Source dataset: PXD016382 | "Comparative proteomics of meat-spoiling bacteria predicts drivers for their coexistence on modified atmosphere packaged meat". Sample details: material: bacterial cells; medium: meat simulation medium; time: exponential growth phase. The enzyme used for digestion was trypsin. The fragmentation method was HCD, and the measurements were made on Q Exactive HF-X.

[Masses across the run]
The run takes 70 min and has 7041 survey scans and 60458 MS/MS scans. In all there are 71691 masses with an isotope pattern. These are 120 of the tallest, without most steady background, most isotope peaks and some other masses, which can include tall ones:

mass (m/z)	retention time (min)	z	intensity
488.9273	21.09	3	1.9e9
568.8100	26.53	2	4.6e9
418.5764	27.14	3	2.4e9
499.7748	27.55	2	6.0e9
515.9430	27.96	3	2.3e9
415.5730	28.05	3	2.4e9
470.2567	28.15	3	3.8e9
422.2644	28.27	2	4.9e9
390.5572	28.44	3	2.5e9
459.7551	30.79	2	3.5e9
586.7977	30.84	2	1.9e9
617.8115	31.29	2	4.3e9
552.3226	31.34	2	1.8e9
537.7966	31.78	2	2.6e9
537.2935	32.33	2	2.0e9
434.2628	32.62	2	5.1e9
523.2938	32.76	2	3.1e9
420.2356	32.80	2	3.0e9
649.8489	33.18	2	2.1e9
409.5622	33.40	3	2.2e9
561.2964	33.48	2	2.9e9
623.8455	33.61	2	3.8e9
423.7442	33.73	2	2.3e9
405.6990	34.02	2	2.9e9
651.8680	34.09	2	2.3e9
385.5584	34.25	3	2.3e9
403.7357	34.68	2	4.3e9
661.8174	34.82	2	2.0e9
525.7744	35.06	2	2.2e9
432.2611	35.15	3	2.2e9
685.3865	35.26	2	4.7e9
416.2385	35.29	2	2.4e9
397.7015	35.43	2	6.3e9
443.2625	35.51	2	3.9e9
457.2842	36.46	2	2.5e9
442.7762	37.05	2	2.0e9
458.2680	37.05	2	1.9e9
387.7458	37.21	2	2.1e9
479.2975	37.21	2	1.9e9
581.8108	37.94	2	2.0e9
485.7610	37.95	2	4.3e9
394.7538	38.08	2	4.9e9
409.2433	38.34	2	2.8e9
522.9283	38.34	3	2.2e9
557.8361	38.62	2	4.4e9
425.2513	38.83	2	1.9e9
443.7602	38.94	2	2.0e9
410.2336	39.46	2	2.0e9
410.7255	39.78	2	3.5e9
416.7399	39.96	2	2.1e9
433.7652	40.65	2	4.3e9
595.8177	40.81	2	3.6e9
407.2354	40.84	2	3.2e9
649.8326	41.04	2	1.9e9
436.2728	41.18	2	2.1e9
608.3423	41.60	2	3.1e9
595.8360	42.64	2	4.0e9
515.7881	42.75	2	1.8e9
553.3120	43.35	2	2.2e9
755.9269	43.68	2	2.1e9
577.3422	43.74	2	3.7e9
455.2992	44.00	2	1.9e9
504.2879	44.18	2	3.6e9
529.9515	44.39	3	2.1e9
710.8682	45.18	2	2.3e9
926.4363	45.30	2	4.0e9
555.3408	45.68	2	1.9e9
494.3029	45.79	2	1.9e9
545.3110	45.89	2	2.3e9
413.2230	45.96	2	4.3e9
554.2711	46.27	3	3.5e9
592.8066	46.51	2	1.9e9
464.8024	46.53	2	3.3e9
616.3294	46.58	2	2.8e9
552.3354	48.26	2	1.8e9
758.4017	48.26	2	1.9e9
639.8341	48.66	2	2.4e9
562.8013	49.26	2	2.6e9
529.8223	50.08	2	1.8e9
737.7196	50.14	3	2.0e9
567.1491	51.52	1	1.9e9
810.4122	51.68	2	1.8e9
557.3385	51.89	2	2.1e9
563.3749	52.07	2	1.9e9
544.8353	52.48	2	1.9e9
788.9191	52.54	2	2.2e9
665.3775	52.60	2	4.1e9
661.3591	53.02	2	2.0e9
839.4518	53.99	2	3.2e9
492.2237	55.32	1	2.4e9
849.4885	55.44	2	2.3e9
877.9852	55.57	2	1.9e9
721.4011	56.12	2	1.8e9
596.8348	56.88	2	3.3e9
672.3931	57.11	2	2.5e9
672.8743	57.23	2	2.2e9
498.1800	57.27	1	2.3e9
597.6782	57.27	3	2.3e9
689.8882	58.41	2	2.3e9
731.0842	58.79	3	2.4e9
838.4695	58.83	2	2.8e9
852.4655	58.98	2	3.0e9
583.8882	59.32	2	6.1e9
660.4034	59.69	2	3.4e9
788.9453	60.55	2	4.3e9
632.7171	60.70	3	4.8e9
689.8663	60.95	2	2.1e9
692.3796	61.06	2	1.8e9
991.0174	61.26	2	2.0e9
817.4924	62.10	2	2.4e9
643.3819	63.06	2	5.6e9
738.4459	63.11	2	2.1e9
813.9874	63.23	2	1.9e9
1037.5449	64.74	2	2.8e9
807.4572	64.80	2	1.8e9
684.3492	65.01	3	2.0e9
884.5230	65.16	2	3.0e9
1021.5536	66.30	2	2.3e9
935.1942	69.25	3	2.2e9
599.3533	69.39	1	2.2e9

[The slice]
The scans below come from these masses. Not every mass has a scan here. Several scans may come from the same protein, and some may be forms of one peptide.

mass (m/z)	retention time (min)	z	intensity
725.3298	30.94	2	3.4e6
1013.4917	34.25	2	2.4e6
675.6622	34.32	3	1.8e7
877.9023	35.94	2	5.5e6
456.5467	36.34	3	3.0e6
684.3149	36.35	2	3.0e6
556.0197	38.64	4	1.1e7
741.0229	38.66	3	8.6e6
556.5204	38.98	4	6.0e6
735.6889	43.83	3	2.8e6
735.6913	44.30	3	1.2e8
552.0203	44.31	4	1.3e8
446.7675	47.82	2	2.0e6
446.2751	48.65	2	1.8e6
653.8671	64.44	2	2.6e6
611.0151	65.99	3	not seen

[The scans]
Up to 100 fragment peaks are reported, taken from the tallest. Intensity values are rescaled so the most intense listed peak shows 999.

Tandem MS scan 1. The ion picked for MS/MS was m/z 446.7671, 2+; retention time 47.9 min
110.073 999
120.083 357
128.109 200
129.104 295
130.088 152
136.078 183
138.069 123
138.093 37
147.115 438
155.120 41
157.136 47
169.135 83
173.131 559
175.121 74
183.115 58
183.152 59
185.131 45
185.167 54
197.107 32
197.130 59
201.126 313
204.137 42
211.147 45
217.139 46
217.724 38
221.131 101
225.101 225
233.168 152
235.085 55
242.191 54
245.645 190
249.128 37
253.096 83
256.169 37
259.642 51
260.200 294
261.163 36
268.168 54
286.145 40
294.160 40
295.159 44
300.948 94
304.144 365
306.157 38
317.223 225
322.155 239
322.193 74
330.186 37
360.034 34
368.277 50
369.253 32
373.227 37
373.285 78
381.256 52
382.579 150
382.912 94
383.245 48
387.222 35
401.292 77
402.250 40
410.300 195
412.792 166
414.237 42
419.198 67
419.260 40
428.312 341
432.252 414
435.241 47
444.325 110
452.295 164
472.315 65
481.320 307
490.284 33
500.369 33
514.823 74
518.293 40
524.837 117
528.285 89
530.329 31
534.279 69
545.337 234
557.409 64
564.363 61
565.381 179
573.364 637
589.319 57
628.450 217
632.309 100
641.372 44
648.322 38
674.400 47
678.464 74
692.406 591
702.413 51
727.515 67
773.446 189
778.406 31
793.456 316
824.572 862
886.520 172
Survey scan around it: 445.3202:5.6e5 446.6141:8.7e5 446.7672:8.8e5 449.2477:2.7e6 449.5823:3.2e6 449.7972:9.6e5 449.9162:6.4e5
Interpretation: VTFLN(+0.98)GLK (99%)
Source protein: Putative exopolyphosphatase, Ppx (BTBSAS_90033, A0A1D2K261)
Annotation: 692.406 [y6] | 173.131 [a2] | 147.115 [y1] | 432.252 [y4] | 120.083 [imm F] | 793.456 [y7] | 201.126 [b2] | 129.104 [y1-H2O] | 260.200 [y2] | 545.337 [y5] | 317.223 [y3] | 130.088 [y1-NH3] | 183.115 [b2-H2O] | 242.191 [y2-H2O] | 414.237 [y4-H2O] | 286.145 [internal-LN(+0.98)G] | 330.186 [b3-H2O]

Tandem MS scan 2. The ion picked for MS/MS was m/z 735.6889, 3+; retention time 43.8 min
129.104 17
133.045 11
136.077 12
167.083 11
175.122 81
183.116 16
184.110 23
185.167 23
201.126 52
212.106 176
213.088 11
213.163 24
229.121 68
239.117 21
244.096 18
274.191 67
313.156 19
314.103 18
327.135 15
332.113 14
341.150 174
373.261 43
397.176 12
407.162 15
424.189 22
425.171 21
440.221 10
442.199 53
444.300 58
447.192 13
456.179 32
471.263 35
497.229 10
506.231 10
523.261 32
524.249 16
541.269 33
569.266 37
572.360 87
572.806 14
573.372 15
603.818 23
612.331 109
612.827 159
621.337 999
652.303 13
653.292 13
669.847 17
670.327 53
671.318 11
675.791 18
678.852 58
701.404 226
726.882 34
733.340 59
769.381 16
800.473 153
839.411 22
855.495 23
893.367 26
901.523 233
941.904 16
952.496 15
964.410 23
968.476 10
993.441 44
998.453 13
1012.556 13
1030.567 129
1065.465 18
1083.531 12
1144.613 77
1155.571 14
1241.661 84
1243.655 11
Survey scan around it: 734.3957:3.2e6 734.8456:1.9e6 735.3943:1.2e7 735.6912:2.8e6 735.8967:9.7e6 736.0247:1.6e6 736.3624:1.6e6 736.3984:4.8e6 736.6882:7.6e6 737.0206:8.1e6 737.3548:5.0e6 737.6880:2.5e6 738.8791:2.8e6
Interpretation: THFKLEVPGMTAC(+57.02)PNC(+57.02)GASK (90%)
Source protein: Large ribosomal subunit protein bL32 (rpmF, A0A1D2KPS4)
Annotation: 621.337 [b11++] | 612.827 [b11-H2O++ isotope] | 612.331 [b11-H2O++] | 1241.661 [b11] | 733.340 [y7] | 893.367 [y8] | 964.410 [y9] | 239.117 [b2] | 1065.465 [y10] | 675.791 [y13++] | 129.104 [y1-H2O] | 447.192 [y8++] | 133.045 [imm C(cam)]
Probable second peptide in the scan: IDPNETVEQAVVR (2+), giving 175.122 [y1] | 229.121 [b2] | 274.191 [y2] | 373.261 [y3] | 440.221 [b4] | 444.300 [y4] | 569.266 [b5] | 572.360 [y5] | 701.404 [y6] | 769.381 [b7] | 800.473 [y7] | 901.523 [y8] | 1030.567 [y9] | 1144.613 [y10]

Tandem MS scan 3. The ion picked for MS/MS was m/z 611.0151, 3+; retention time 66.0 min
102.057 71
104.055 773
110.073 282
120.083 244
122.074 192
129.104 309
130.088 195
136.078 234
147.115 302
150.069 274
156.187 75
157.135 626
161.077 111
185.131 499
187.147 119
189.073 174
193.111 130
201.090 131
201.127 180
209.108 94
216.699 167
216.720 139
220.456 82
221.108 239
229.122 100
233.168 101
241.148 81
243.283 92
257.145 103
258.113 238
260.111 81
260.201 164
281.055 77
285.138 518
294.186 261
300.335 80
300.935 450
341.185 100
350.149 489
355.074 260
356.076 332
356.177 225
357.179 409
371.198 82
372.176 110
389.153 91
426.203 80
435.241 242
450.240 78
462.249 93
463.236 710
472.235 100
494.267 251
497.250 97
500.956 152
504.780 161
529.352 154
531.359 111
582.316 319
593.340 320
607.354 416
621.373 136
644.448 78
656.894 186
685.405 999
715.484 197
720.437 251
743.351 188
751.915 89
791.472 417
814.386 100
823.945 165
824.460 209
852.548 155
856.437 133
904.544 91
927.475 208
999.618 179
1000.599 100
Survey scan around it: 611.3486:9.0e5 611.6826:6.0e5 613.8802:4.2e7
Interpretation: LAPDKMAEALAILAEFK (99%)
Source protein: Putative exopolyphosphatase, Ppx (BTBSAS_90033, A0A1D2K261)
Annotation: 104.055 [imm M] | 157.135 [a2] | 185.131 [b2] | 791.472 [y7] | 607.354 [y5] | 129.104 [y1-H2O] | 147.115 [y1] | 294.186 [y2] | 494.267 [y4] | 720.437 [y6] | 120.083 [imm F] | 927.475 [b9] | 130.088 [y1-NH3] | 823.945 [y15++] | 856.437 [b8] | 341.185 [internal-PDK] | 102.057 [imm E]

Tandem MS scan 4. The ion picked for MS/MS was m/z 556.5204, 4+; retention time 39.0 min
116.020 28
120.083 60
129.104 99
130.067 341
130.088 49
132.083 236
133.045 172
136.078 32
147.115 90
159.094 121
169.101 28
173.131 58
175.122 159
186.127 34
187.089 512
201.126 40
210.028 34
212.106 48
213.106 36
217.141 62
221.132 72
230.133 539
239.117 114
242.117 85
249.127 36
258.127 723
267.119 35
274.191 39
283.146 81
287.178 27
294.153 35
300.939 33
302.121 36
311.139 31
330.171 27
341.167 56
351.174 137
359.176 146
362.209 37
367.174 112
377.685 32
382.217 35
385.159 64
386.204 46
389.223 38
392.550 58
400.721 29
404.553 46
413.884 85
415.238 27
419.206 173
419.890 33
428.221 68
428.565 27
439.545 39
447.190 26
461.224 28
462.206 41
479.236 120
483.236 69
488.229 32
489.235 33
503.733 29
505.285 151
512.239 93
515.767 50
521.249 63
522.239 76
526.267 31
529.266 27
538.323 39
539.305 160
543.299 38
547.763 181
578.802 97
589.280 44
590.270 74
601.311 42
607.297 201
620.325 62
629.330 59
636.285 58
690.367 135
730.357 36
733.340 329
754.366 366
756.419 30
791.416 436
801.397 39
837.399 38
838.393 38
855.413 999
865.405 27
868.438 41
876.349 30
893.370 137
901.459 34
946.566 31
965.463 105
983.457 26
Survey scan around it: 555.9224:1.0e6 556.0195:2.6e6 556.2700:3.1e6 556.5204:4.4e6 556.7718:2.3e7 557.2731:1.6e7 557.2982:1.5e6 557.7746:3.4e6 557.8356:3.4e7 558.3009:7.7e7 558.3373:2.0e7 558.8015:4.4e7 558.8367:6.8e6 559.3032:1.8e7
Interpretation: THFKLEVPGM(+15.99)TAC(+57.02)PNC(+57.02)GASK as its M+2 isotope (95%)
Source protein: Large ribosomal subunit protein bL32 (rpmF, A0A1D2KPS4)
Annotation: 733.340 [y7] | 133.045 [imm C(cam)] | 505.285 [b9++] | 893.370 [y8] | 239.117 [b2] | 367.174 [y7++] | 129.104 [y1-H2O] | 578.802 [b10++] | 147.115 [y1] | 522.239 [y5] | 620.325 [b11-H2O++] | 120.083 [imm F] | 629.330 [b11++] | 636.285 [y6] | 130.088 [y1-NH3] | 386.204 [b10+++] | 362.209 [y4] | 419.890 [b11+++] | 756.419 [b6] | 876.349 [y8-NH3] | 287.178 [y3-H2O] | 529.266 [b14+++] | 447.190 [y8++] | 983.457 [y18-NH3++]

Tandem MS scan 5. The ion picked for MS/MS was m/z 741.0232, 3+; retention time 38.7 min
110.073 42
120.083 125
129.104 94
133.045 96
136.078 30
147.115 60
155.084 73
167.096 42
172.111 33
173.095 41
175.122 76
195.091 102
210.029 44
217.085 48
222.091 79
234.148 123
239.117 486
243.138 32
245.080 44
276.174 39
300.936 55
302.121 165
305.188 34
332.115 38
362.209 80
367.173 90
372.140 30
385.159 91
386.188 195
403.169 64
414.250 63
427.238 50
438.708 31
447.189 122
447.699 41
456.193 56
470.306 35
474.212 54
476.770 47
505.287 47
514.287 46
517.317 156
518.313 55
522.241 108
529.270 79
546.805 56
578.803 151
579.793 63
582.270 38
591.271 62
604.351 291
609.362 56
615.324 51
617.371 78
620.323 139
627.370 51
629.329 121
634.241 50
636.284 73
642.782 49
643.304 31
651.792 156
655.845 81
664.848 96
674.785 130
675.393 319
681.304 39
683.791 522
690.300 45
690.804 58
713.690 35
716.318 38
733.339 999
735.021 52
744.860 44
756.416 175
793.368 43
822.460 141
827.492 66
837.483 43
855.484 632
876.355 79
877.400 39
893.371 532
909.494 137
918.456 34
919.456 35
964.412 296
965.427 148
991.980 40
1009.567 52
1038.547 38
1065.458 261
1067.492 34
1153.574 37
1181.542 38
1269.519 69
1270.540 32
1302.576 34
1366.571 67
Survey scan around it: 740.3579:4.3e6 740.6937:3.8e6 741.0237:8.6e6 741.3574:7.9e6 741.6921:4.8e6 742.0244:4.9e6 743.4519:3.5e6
Against scan 2, the neutral mass is about 16.00 Da heavier. Shared peaks include scan 2's b2, y7, y8, y8++, y9 and y10. Moved by the same mass, divided by the ion's charge: that scan's b11++ to 629.329, y13++ to 683.791.
Interpretation: THFKLEVPGM(+15.99)TAC(+57.02)PNC(+57.02)GASK (99%)
Source protein: Large ribosomal subunit protein bL32 (rpmF, A0A1D2KPS4)
Annotation: 733.339 [y7] | 855.484 [b7] | 893.371 [y8] | 683.791 [y13++] | 239.117 [b2] | 964.412 [y9] | 1065.458 [y10] | 386.188 [b3] | 756.416 [b6] | 302.121 [internal-PGM(+15.99)] | 651.792 [y13-CH4SO++] | 578.803 [b10++] | 620.323 [b11-H2O++] | 674.785 [y13-H2O++] | 120.083 [imm F] | 234.148 [y2] | 447.189 [y8++] | 629.329 [b11++] | 522.241 [y5] | 664.848 [b12++] | 133.045 [imm C(cam)] | 129.104 [y1-H2O] | 367.173 [y7++] | 655.845 [b12-H2O++] | 362.209 [y4] | 155.084 [internal-PG] | 636.284 [y6] | 1269.519 [y12] | 1366.571 [y13] | 827.492 [a7] | 403.169 [internal-PGM(+15.99)T] | 147.115 [y1] | 609.362 [b5-H2O] | 474.212 [internal-PGM(+15.99)TA] | 1009.567 [b9] | 735.021 [parent-H2O+++] | 627.370 [b5] | 634.241 [internal-PGM(+15.99)TAC(+57.02)] | 476.770 [b8++] | 505.287 [b9++] | 514.287 [b4] | 744.860 [b13++] | 110.073 [imm H] | 173.095 [y4-NH3++] | 991.980 [y18++] | 276.174 [internal-FK] | 716.318 [y7-NH3] | 470.306 [internal-KLEV] | 305.188 [y3] | 1302.576 [y13-CH4SO] | 243.138 [internal-LE] | 372.140 [internal-C(+57.02)PN]
Probable second peptide in the scan: IGANHNDATATDESFASGTAIR (3+), giving 175.122 [y1] | 517.317 [y5] | 604.351 [y6] | 793.368 [b8] | 822.460 [y8] | 909.494 [y9]

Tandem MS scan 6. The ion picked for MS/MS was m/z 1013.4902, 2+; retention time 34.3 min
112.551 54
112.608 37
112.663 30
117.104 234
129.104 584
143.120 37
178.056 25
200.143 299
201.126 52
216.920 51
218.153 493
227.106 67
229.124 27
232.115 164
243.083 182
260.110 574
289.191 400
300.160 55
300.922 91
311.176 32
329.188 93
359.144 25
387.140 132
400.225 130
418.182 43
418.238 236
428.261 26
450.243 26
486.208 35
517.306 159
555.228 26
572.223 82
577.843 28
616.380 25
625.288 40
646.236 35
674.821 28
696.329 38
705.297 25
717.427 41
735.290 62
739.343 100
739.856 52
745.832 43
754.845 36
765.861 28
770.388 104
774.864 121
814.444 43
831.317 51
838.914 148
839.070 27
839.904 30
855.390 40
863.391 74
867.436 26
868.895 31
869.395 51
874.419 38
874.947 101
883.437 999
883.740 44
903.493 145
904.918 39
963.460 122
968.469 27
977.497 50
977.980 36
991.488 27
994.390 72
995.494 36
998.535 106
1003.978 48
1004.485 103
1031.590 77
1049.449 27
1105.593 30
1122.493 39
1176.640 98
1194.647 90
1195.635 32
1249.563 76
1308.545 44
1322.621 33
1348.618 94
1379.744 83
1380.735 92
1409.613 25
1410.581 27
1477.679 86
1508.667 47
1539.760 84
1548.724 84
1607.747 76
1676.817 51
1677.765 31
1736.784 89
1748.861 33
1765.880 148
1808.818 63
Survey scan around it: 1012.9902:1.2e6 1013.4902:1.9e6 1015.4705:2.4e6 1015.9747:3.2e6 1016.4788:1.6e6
Interpretation: VC(+57.02)PEC(+57.02)GQYKGETVVEAKA as its M+1 isotope (99%)
Source protein: Large ribosomal subunit protein bL32 (rpmF, A0A1D2KPS4)
Annotation: 883.437 [y16++] | 260.110 [b2] | 218.153 [y2] | 289.191 [y3] | 200.143 [y2-H2O] | 418.238 [y4] | 232.115 [a2] | 517.306 [y5] | 1765.880 [y16] | 903.493 [y9] | 387.140 [internal-C(+57.02)PE] | 400.225 [y4-H2O] | 963.460 [y17++] | 770.388 [y14++] | 1004.485 [parent-NH3++] | 1176.640 [y11-H2O] | 329.188 [internal-EAK] | 1194.647 [y11] | 1736.784 [b15] | 1539.760 [y14] | 1379.744 [y13] | 572.223 [internal-PEC(+57.02)GQ] | 1031.590 [y10] | 1607.747 [b14] | 994.390 [b8] | 227.106 [internal-PE] | 735.290 [internal-PEC(+57.02)GQY] | 300.160 [internal-VEA] | 201.126 [y2-NH3] | 831.317 [b7] | 869.395 [b15++ isotope] | 1003.978 [parent-H2O++] | 1508.667 [b13] | 1308.545 [b11] | 745.832 [b13-H2O++] | 717.427 [y7] | 1122.493 [b9] | 874.419 [y16-H2O++] | 754.845 [b13++] | 646.236 [b5] | 486.208 [b4] | 1748.861 [y16-NH3] | 311.176 [internal-EAK-H2O] | 868.895 [b15++] | 968.469 [b17++] | 616.380 [y6] | 705.297 [b12++] | 1409.613 [b12]

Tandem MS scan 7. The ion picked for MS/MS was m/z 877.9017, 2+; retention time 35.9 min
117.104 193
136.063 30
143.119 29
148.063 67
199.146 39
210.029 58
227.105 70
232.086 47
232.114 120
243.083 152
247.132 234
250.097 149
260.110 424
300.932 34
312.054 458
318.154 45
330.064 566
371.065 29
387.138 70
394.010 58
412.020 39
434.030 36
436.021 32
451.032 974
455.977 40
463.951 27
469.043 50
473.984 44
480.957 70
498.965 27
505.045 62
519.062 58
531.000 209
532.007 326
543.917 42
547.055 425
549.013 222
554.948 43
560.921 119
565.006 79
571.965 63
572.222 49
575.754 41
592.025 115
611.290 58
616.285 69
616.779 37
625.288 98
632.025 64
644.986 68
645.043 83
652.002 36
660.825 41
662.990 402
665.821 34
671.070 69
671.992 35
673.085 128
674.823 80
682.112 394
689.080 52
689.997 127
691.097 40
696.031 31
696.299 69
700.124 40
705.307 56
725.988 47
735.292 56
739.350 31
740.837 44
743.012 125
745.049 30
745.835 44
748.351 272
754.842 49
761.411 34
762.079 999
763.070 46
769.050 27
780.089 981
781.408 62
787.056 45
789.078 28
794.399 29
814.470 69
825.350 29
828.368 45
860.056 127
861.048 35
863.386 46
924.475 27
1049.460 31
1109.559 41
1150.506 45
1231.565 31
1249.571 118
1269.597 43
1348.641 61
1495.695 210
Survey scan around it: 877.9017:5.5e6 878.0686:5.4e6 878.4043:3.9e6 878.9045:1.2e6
Interpretation: VC(+57.02)PEC(+57.02)GQYKGETVVE (90%)
Source protein: Large ribosomal subunit protein bL32 (rpmF, A0A1D2KPS4)
Annotation: 260.110 [b2] | 748.351 [y13++] | 247.132 [y2] | 1495.695 [y13] | 232.114 [a2] | 696.299 [b12-H2O++] | 148.063 [y1] | 705.307 [b12++] | 754.842 [b13++] | 828.368 [y14++] | 745.835 [b13-H2O++] | 1269.597 [y11] | 1109.559 [y10] | 761.411 [y7] | 739.350 [y13-H2O++] | 924.475 [y8]

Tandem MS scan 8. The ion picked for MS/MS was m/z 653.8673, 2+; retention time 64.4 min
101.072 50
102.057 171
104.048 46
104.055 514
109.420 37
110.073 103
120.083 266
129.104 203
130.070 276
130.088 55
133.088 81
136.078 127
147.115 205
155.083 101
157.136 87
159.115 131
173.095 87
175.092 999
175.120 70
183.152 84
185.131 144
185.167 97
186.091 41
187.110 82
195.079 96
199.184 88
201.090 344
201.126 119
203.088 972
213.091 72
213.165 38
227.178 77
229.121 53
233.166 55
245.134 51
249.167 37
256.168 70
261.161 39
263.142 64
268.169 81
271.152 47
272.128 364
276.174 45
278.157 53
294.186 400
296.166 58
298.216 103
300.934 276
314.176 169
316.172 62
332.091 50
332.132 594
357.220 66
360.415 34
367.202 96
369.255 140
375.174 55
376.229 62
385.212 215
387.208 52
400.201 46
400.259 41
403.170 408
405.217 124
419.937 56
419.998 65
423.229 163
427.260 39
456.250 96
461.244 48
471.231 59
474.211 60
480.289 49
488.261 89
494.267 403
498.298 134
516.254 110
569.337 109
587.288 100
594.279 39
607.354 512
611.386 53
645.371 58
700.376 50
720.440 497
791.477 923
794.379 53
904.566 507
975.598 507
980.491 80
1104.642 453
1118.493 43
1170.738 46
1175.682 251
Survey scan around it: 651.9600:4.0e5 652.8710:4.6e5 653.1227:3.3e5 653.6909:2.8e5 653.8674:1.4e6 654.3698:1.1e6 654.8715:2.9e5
Against scan 3, the neutral mass is about 524.30 Da lighter. The peaks in common include that scan's y1, y2, y4, y5, y6 and y7. Shifted by that mass: scan 3's b8 to 332.132 (b3 here), b9 to 403.170 (b4 here).
Interpretation: MAEALAILAEFK (99%)
Source protein: Putative exopolyphosphatase, Ppx (BTBSAS_90033, A0A1D2K261)
Annotation: 175.092 [a2] | 203.088 [b2] | 791.477 [y7] | 332.132 [b3] | 104.055 [imm M] | 607.354 [y5] | 904.566 [y8] | 975.598 [y9] | 720.440 [y6] | 1104.642 [y10] | 403.170 [b4] | 494.267 [y4] | 294.186 [y2] | 272.128 [internal-AEA] | 201.090 [internal-AE] | 120.083 [imm F] | 1175.682 [y11] | 385.212 [internal-AEAL] | 147.115 [y1] | 129.104 [y1-H2O] | 102.057 [imm E] | 314.176 [internal-EAL] | 423.229 [y3] | 185.131 [internal-AL] | 369.255 [internal-ALAI] | 405.217 [y3-H2O] | 516.254 [b5] | 298.216 [internal-LAI] | 587.288 [b6] | 488.261 [a5] | 199.184 [internal-IL-CO] | 157.136 [internal-AL-CO] | 173.095 [internal-AE-CO] | 227.178 [internal-IL] | 256.168 [internal-ALA] | 296.166 [internal-EAL-H2O] | 130.088 [y1-NH3] | 375.174 [a4] | 700.376 [b7] | 461.244 [internal-LAEF] | 276.174 [y2-H2O] | 427.260 [internal-ILAE]

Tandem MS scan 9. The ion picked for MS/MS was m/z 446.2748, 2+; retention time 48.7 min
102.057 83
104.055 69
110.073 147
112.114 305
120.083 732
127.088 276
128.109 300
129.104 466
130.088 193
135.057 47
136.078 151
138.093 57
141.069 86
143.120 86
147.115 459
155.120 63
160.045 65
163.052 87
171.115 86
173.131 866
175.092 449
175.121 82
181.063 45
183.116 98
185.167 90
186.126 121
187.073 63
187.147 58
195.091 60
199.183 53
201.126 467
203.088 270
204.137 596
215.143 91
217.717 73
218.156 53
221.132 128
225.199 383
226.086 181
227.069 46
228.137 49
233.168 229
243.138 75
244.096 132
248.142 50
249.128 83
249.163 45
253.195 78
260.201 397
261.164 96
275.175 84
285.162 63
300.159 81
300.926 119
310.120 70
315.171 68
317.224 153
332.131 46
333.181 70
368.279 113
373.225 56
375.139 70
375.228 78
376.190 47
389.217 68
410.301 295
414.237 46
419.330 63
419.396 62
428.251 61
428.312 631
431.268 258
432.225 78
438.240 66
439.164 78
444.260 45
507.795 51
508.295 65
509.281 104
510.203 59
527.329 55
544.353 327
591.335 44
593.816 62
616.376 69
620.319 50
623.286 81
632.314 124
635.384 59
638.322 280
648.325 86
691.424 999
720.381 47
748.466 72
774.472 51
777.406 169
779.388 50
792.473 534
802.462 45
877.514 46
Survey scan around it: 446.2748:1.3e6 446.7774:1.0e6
Relative to scan 1, this peptide measures about 0.98 Da lighter. Recurring here: that scan's b2, y1, y2 and y3. Shifted by that mass: that scan's y4 to 431.268, y5 to 544.353, y6 to 691.424, y7 to 792.473.
Interpretation: VTFLNGLK (99%)
Source protein: Putative exopolyphosphatase, Ppx (BTBSAS_90033, A0A1D2K261)
Annotation: 691.424 [y6] | 173.131 [a2] | 120.083 [imm F] | 792.473 [y7] | 201.126 [b2] | 129.104 [y1-H2O] | 147.115 [y1] | 260.201 [y2] | 544.353 [y5] | 431.268 [y4] | 130.088 [y1-NH3] | 317.224 [y3] | 183.116 [b2-H2O] | 285.162 [internal-LNG] | 527.329 [y5-NH3] | 414.237 [y4-NH3]

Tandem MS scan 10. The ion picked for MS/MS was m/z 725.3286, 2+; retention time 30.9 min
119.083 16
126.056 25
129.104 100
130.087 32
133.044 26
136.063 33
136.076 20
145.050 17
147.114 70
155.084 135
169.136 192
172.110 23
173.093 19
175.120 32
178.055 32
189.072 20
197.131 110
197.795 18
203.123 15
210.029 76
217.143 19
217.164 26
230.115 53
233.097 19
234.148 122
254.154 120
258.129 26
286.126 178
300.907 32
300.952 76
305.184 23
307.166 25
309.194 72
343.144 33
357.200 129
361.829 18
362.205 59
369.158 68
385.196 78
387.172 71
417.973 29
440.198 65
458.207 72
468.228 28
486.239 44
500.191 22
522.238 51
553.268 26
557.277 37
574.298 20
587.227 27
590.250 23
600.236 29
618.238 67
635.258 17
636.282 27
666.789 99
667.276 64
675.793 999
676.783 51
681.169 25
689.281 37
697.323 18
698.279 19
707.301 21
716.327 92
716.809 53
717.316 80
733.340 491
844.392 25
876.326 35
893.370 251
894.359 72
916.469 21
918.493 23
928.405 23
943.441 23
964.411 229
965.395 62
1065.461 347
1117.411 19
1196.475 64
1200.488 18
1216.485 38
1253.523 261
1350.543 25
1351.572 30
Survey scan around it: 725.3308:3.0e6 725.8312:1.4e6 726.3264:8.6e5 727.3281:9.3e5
Relative to scan 2, the neutral mass is about 755.40 Da lighter. Recurring here: that scan's y7, y8, y9, y10 and y13++.
Interpretation: VPGMTAC(+57.02)PNC(+57.02)GASK (99%)
Source protein: Large ribosomal subunit protein bL32 (rpmF, A0A1D2KPS4)
Annotation: 675.793 [y13++] | 733.340 [y7] | 1065.461 [y10] | 1253.523 [y12] | 893.370 [y8] | 964.411 [y9] | 169.136 [a2] | 286.126 [internal-PGM] | 155.084 [internal-PG] | 357.200 [a4] | 234.148 [y2] | 254.154 [b3] | 197.131 [b2] | 129.104 [y1-H2O] | 666.789 [y13-H2O++] | 716.327 [parent-H2O++] | 717.316 [b7] | 385.196 [b4] | 387.172 [internal-PGMT] | 147.114 [y1] | 667.276 [y13-NH3++] | 1196.475 [y11] | 362.205 [y4] | 716.809 [parent-NH3++] | 522.238 [y5] | 486.239 [b5] | 1216.485 [b12] | 557.277 [b6] | 876.326 [y8-NH3] | 130.087 [y1-NH3] | 468.228 [b5-H2O] | 587.227 [internal-PNC(+57.02)GAS] | 636.282 [y6] | 133.044 [imm C(cam)] | 1350.543 [y13] | 305.184 [y3] | 928.405 [b9] | 590.250 [y11-NH3++] | 189.072 [internal-GM] | 173.093 [internal-TA] | 233.097 [internal-MT]

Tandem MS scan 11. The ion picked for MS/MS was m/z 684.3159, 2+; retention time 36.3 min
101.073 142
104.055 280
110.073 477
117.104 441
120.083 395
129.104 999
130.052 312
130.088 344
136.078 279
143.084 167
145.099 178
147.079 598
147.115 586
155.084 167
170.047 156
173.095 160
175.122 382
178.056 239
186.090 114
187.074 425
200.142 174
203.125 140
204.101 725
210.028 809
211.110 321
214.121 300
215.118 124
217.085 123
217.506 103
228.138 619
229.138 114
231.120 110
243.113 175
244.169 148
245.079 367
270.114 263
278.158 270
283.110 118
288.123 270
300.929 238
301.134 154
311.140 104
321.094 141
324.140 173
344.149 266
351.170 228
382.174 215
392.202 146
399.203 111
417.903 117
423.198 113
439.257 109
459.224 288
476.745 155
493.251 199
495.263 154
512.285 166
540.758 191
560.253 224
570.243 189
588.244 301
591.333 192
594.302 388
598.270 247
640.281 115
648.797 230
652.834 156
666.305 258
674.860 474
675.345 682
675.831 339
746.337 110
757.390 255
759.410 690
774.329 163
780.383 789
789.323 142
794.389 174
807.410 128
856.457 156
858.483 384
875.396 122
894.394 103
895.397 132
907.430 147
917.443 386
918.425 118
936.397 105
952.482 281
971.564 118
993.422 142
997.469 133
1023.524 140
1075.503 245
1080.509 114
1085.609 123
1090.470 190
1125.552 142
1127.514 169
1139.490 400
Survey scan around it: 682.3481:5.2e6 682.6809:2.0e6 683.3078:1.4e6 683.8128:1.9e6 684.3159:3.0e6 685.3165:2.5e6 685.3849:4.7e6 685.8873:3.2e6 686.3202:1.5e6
Interpretation: ATDYHWTTNMK (99%)
Source protein: Putative exopolyphosphatase, Ppx (BTBSAS_90033, A0A1D2K261)
Annotation: 129.104 [y1-H2O] | 780.383 [y6] | 147.115 [y1] | 110.073 [imm H] | 594.302 [y5] | 917.443 [y7] | 130.088 [y1-NH3] | 588.244 [b5] | 459.224 [y7++] | 104.055 [imm M] | 136.078 [imm Y] | 278.158 [y2] | 288.123 [b3] | 270.114 [b3-H2O] | 598.270 [y9++] | 648.797 [y10++] | 560.253 [a5] | 493.251 [y4] | 540.758 [y8++] | 1090.470 [b9] | 570.243 [b5-H2O] | 145.099 [a2] | 155.084 [b2-H2O] | 774.329 [b6] | 173.095 [b2] | 392.202 [y3] | 640.281 [y10-NH3++] | 1080.509 [y8] | 746.337 [a6]

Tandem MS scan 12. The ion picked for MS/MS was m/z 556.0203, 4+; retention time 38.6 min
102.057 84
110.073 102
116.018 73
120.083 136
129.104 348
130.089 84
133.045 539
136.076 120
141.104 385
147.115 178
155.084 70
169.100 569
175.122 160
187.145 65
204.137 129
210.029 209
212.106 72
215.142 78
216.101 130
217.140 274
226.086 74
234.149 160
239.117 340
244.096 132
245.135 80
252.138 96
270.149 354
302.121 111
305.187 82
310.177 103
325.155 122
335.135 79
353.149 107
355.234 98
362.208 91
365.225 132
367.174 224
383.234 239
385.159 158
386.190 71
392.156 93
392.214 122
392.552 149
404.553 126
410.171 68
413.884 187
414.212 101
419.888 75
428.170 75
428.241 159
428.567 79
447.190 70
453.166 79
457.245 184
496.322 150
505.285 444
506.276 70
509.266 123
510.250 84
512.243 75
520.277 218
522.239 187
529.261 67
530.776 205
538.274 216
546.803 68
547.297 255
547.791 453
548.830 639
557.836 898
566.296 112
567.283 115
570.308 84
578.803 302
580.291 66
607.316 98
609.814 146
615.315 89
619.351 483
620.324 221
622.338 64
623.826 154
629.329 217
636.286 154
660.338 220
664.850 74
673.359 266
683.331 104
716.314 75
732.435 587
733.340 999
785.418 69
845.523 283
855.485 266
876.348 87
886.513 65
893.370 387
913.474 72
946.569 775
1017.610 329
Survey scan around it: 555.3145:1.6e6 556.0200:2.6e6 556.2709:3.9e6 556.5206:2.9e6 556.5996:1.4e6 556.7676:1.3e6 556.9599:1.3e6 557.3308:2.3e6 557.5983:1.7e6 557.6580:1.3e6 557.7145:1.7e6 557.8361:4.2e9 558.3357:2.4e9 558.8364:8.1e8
Same neutral mass as scan 5, in a different charge state and at about the same time. Shared peaks include scan 5's y3, y4, y5, y6, y7, y7++, y8 and y8++.
Interpretation: THFKLEVPGM(+15.99)TAC(+57.02)PNC(+57.02)GASK (99%)
Source protein: Large ribosomal subunit protein bL32 (rpmF, A0A1D2KPS4)
Annotation: 733.340 [y7] | 133.045 [imm C(cam)] | 505.285 [b9++] | 893.370 [y8] | 129.104 [y1-H2O] | 239.117 [b2] | 578.803 [b10++] | 855.485 [b7] | 367.174 [y7++] | 620.324 [b11-H2O++] | 629.329 [b11++] | 522.239 [y5] | 147.115 [y1] | 234.149 [y2] | 636.286 [y6] | 120.083 [imm F] | 216.101 [internal-GAS] | 567.283 [b15+++] | 302.121 [internal-PGM(+15.99)] | 110.073 [imm H] | 362.208 [y4] | 876.348 [y8-NH3] | 130.089 [y1-NH3] | 102.057 [imm E] | 305.187 [y3] | 716.314 [y7-NH3] | 419.888 [b11+++] | 664.850 [b12++] | 386.190 [b3] | 447.190 [y8++] | 529.261 [b14+++]

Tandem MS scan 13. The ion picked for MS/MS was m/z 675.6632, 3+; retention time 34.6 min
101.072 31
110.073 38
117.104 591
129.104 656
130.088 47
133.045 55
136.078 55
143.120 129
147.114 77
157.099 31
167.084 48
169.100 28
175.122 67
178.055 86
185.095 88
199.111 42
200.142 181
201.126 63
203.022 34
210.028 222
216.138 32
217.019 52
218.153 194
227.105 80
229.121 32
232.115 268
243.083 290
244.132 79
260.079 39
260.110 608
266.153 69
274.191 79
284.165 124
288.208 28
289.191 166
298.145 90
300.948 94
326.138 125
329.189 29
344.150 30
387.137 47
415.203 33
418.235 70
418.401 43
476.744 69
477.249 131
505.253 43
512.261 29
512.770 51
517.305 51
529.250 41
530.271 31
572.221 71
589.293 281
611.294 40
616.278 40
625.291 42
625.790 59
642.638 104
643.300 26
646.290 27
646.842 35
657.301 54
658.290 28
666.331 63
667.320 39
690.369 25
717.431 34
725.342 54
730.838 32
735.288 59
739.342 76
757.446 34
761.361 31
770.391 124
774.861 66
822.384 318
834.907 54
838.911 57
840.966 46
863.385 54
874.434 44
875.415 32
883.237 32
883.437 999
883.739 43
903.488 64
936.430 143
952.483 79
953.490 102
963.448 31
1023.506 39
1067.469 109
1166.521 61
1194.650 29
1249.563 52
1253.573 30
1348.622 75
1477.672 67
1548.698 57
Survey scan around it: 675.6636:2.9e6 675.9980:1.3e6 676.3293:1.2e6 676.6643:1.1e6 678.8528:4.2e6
Compared with scan 7, this peptide measures about 270.18 Da heavier. Shared peaks include that scan's b2. Moved by the same mass, divided by the ion's charge: scan 7's y1 to 418.235 (y4 here), y2 to 517.305 (y5 here), y8 to 1194.650 (y11 here), y13++ to 883.437 (y16++ here), y14++ to 963.448 (y17++ here).
Interpretation: VC(+57.02)PEC(+57.02)GQYKGETVVEAKA (99%)
Source protein: Large ribosomal subunit protein bL32 (rpmF, A0A1D2KPS4)
Annotation: 883.437 [y16++] | 260.110 [b2] | 589.293 [y16+++] | 232.115 [a2] | 218.153 [y2] | 200.142 [y2-H2O] | 289.191 [y3] | 477.249 [internal-GQYK] | 770.391 [y14++] | 642.638 [y17+++] | 572.221 [internal-PEC(+57.02)GQ] | 418.235 [y4] | 903.488 [y9] | 201.126 [y2-NH3] | 735.288 [internal-PEC(+57.02)GQY] | 133.045 [imm C(cam)] | 136.078 [imm Y] | 834.907 [y15++] | 517.305 [y5] | 387.137 [internal-C(+57.02)PE] | 874.434 [y16-H2O++] | 717.431 [y7] | 963.448 [y17++] | 101.072 [imm Q] | 329.189 [internal-EAK] | 1194.650 [y11] | 690.369 [y13++]

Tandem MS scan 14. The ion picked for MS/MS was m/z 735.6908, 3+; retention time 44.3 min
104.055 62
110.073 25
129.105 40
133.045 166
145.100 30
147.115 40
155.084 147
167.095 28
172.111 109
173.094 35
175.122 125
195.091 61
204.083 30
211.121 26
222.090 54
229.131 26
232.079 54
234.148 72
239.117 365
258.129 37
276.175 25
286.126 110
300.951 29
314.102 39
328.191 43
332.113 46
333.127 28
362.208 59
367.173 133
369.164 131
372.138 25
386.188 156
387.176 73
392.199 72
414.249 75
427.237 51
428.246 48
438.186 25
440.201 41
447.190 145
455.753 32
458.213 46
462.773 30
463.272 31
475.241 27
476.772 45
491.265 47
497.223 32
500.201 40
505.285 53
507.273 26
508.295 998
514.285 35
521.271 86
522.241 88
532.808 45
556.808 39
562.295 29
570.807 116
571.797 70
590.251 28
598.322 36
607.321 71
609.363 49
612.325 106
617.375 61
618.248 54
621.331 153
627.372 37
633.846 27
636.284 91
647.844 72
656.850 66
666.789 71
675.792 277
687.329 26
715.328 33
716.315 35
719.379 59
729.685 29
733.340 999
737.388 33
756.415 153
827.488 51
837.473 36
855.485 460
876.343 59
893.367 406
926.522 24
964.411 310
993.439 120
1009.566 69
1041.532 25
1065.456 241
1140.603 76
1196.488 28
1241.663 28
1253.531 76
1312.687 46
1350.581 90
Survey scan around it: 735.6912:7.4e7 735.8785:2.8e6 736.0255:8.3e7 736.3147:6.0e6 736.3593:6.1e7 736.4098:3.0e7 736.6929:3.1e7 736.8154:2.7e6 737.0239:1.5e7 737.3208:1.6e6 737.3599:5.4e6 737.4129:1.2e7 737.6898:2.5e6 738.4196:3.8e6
Same precursor as scan 2 and at about the same time. Shared peaks include scan 2's b11, b11++, y7, y8, y8++, y9, y10 and y13++.
Interpretation: THFKLEVPGMTAC(+57.02)PNC(+57.02)GASK (99%)
Source protein: Large ribosomal subunit protein bL32 (rpmF, A0A1D2KPS4)
Annotation: 733.340 [y7] | 855.485 [b7] | 893.367 [y8] | 239.117 [b2] | 964.411 [y9] | 675.792 [y13++] | 1065.456 [y10] | 133.045 [imm C(cam)] | 386.188 [b3] | 756.415 [b6] | 621.331 [b11++] | 155.084 [internal-PG] | 447.190 [y8++] | 367.173 [y7++] | 570.807 [b10++] | 286.126 [internal-PGM] | 612.325 [b11-H2O++] | 636.284 [y6] | 1350.581 [y13] | 522.241 [y5] | 1253.531 [y12] | 1140.603 [b10] | 387.176 [internal-PGMT] | 234.148 [y2] | 647.844 [b12-H2O++] | 666.789 [y13-H2O++] | 1009.566 [b9] | 656.850 [b12++] | 104.055 [imm M] | 876.343 [y8-NH3] | 362.208 [y4] | 618.248 [internal-PGMTAC(+57.02)] | 232.079 [internal-AC(+57.02)] | 505.285 [b9++] | 827.488 [a7] | 609.363 [b5-H2O] | 428.246 [b7++] | 1312.687 [b12] | 458.213 [internal-PGMTA] | 476.772 [b8++] | 147.115 [y1] | 500.201 [internal-PNC(+57.02)GA] | 129.105 [y1-H2O] | 627.372 [b5] | 837.473 [b7-H2O] | 716.315 [y7-NH3] | 173.094 [y4-NH3++] | 514.285 [b4] | 715.328 [y7-H2O] | 204.083 [internal-AC(+57.02)-CO] | 562.295 [b10-NH3++] | 729.685 [parent-H2O+++] | 1241.663 [b11] | 333.127 [internal-TAC(+57.02)] | 211.121 [a2] | 276.175 [internal-FK] | 372.138 [internal-C(+57.02)PN] | 438.186 [y8-H2O++] | 110.073 [imm H]

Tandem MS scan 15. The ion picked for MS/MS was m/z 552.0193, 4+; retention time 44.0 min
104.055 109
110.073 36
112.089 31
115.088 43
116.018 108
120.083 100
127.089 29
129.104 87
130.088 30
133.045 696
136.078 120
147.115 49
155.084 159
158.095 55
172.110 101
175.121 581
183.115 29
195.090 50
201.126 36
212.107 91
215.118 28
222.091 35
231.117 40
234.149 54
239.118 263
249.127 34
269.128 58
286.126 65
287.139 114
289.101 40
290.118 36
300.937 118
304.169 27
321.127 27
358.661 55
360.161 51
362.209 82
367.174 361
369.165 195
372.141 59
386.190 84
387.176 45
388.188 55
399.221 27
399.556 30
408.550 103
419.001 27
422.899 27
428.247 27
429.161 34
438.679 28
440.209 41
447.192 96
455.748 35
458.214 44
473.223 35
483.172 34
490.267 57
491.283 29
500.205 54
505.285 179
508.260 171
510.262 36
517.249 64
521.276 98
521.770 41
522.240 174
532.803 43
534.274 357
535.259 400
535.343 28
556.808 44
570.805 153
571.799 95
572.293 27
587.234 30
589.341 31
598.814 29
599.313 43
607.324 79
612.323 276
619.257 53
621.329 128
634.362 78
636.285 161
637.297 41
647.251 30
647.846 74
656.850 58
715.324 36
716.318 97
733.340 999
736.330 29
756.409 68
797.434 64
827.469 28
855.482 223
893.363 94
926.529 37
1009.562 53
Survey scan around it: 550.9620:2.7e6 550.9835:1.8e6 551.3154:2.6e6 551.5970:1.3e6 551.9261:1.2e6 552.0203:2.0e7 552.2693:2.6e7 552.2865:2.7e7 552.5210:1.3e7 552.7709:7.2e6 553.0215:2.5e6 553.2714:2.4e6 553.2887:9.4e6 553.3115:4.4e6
The same neutral mass as scan 14, at another charge and at about the same time. Shared peaks include that scan's y1, y2, y4, y5, y6, y7, y7++ and y8++.
Interpretation: THFKLEVPGMTAC(+57.02)PNC(+57.02)GASK (99%)
Source protein: Large ribosomal subunit protein bL32 (rpmF, A0A1D2KPS4)
Annotation: 733.340 [y7] | 133.045 [imm C(cam)] | 367.174 [y7++] | 612.323 [b11-H2O++] | 239.118 [b2] | 855.482 [b7] | 505.285 [b9++] | 522.240 [y5] | 636.285 [y6] | 155.084 [internal-PG] | 570.805 [b10++] | 621.329 [b11++] | 104.055 [imm M] | 120.083 [imm F] | 716.318 [y14-H2O++] | 447.192 [y8++] | 212.107 [internal-PN] | 129.104 [y1-H2O] | 386.190 [b3] | 362.209 [y4] | 647.846 [b12-H2O++] | 756.409 [b6] | 286.126 [internal-PGM] | 372.141 [internal-C(+57.02)PN] | 656.850 [b12++] | 358.661 [y7-NH3++] | 234.149 [y2] | 1009.562 [b9] | 619.257 [y6-NH3] | 147.115 [y1] | 387.176 [internal-PGMT] | 458.214 [internal-PGMTA] | 289.101 [internal-C(+57.02)GA] | 715.324 [y7-H2O] | 110.073 [imm H] | 429.161 [internal-PNC(+57.02)G] | 587.234 [internal-PNC(+57.02)GAS] | 130.088 [y1-NH3] | 127.089 [internal-PG-CO] | 438.679 [y8-NH3++] | 428.247 [b7++]

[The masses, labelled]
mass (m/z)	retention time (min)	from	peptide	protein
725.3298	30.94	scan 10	VPGMTAC(+57.02)PNC(+57.02)GASK	rpmF
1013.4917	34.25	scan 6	VC(+57.02)PEC(+57.02)GQYKGETVVEAKA as its M+1 isotope	rpmF
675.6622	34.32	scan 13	VC(+57.02)PEC(+57.02)GQYKGETVVEAKA	rpmF
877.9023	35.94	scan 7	VC(+57.02)PEC(+57.02)GQYKGETVVE	rpmF
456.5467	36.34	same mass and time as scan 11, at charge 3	ATDYHWTTNMK	Putative exopolyphosphatase, Ppx (A0A1D2K261)
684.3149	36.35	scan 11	ATDYHWTTNMK	Putative exopolyphosphatase, Ppx (A0A1D2K261)
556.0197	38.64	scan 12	THFKLEVPGM(+15.99)TAC(+57.02)PNC(+57.02)GASK	rpmF
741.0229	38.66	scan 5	THFKLEVPGM(+15.99)TAC(+57.02)PNC(+57.02)GASK	rpmF
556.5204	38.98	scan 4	THFKLEVPGM(+15.99)TAC(+57.02)PNC(+57.02)GASK as its M+2 isotope	rpmF
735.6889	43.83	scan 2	THFKLEVPGMTAC(+57.02)PNC(+57.02)GASK	rpmF
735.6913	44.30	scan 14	THFKLEVPGMTAC(+57.02)PNC(+57.02)GASK	rpmF
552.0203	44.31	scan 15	THFKLEVPGMTAC(+57.02)PNC(+57.02)GASK	rpmF
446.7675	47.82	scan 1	VTFLN(+0.98)GLK	Putative exopolyphosphatase, Ppx (A0A1D2K261)
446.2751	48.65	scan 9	VTFLNGLK	Putative exopolyphosphatase, Ppx (A0A1D2K261)
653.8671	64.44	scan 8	MAEALAILAEFK	Putative exopolyphosphatase, Ppx (A0A1D2K261)
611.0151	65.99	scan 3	LAPDKMAEALAILAEFK	Putative exopolyphosphatase, Ppx (A0A1D2K261)

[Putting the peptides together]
- Scans 1, 3, 8, 9 and 11: 4 peptides of Putative exopolyphosphatase, Ppx (BTBSAS_90033, A0A1D2K261). These scans cover residues 49-65, 170-180 and 194-201 of its 303 residues.
- Scans 2, 4, 5, 6, 7, 10, 12, 13, 14 and 15: 4 peptides of Large ribosomal subunit protein bL32 (rpmF, A0A1D2KPS4). These scans cover residues 18-37 and 42-59 of its 59 residues.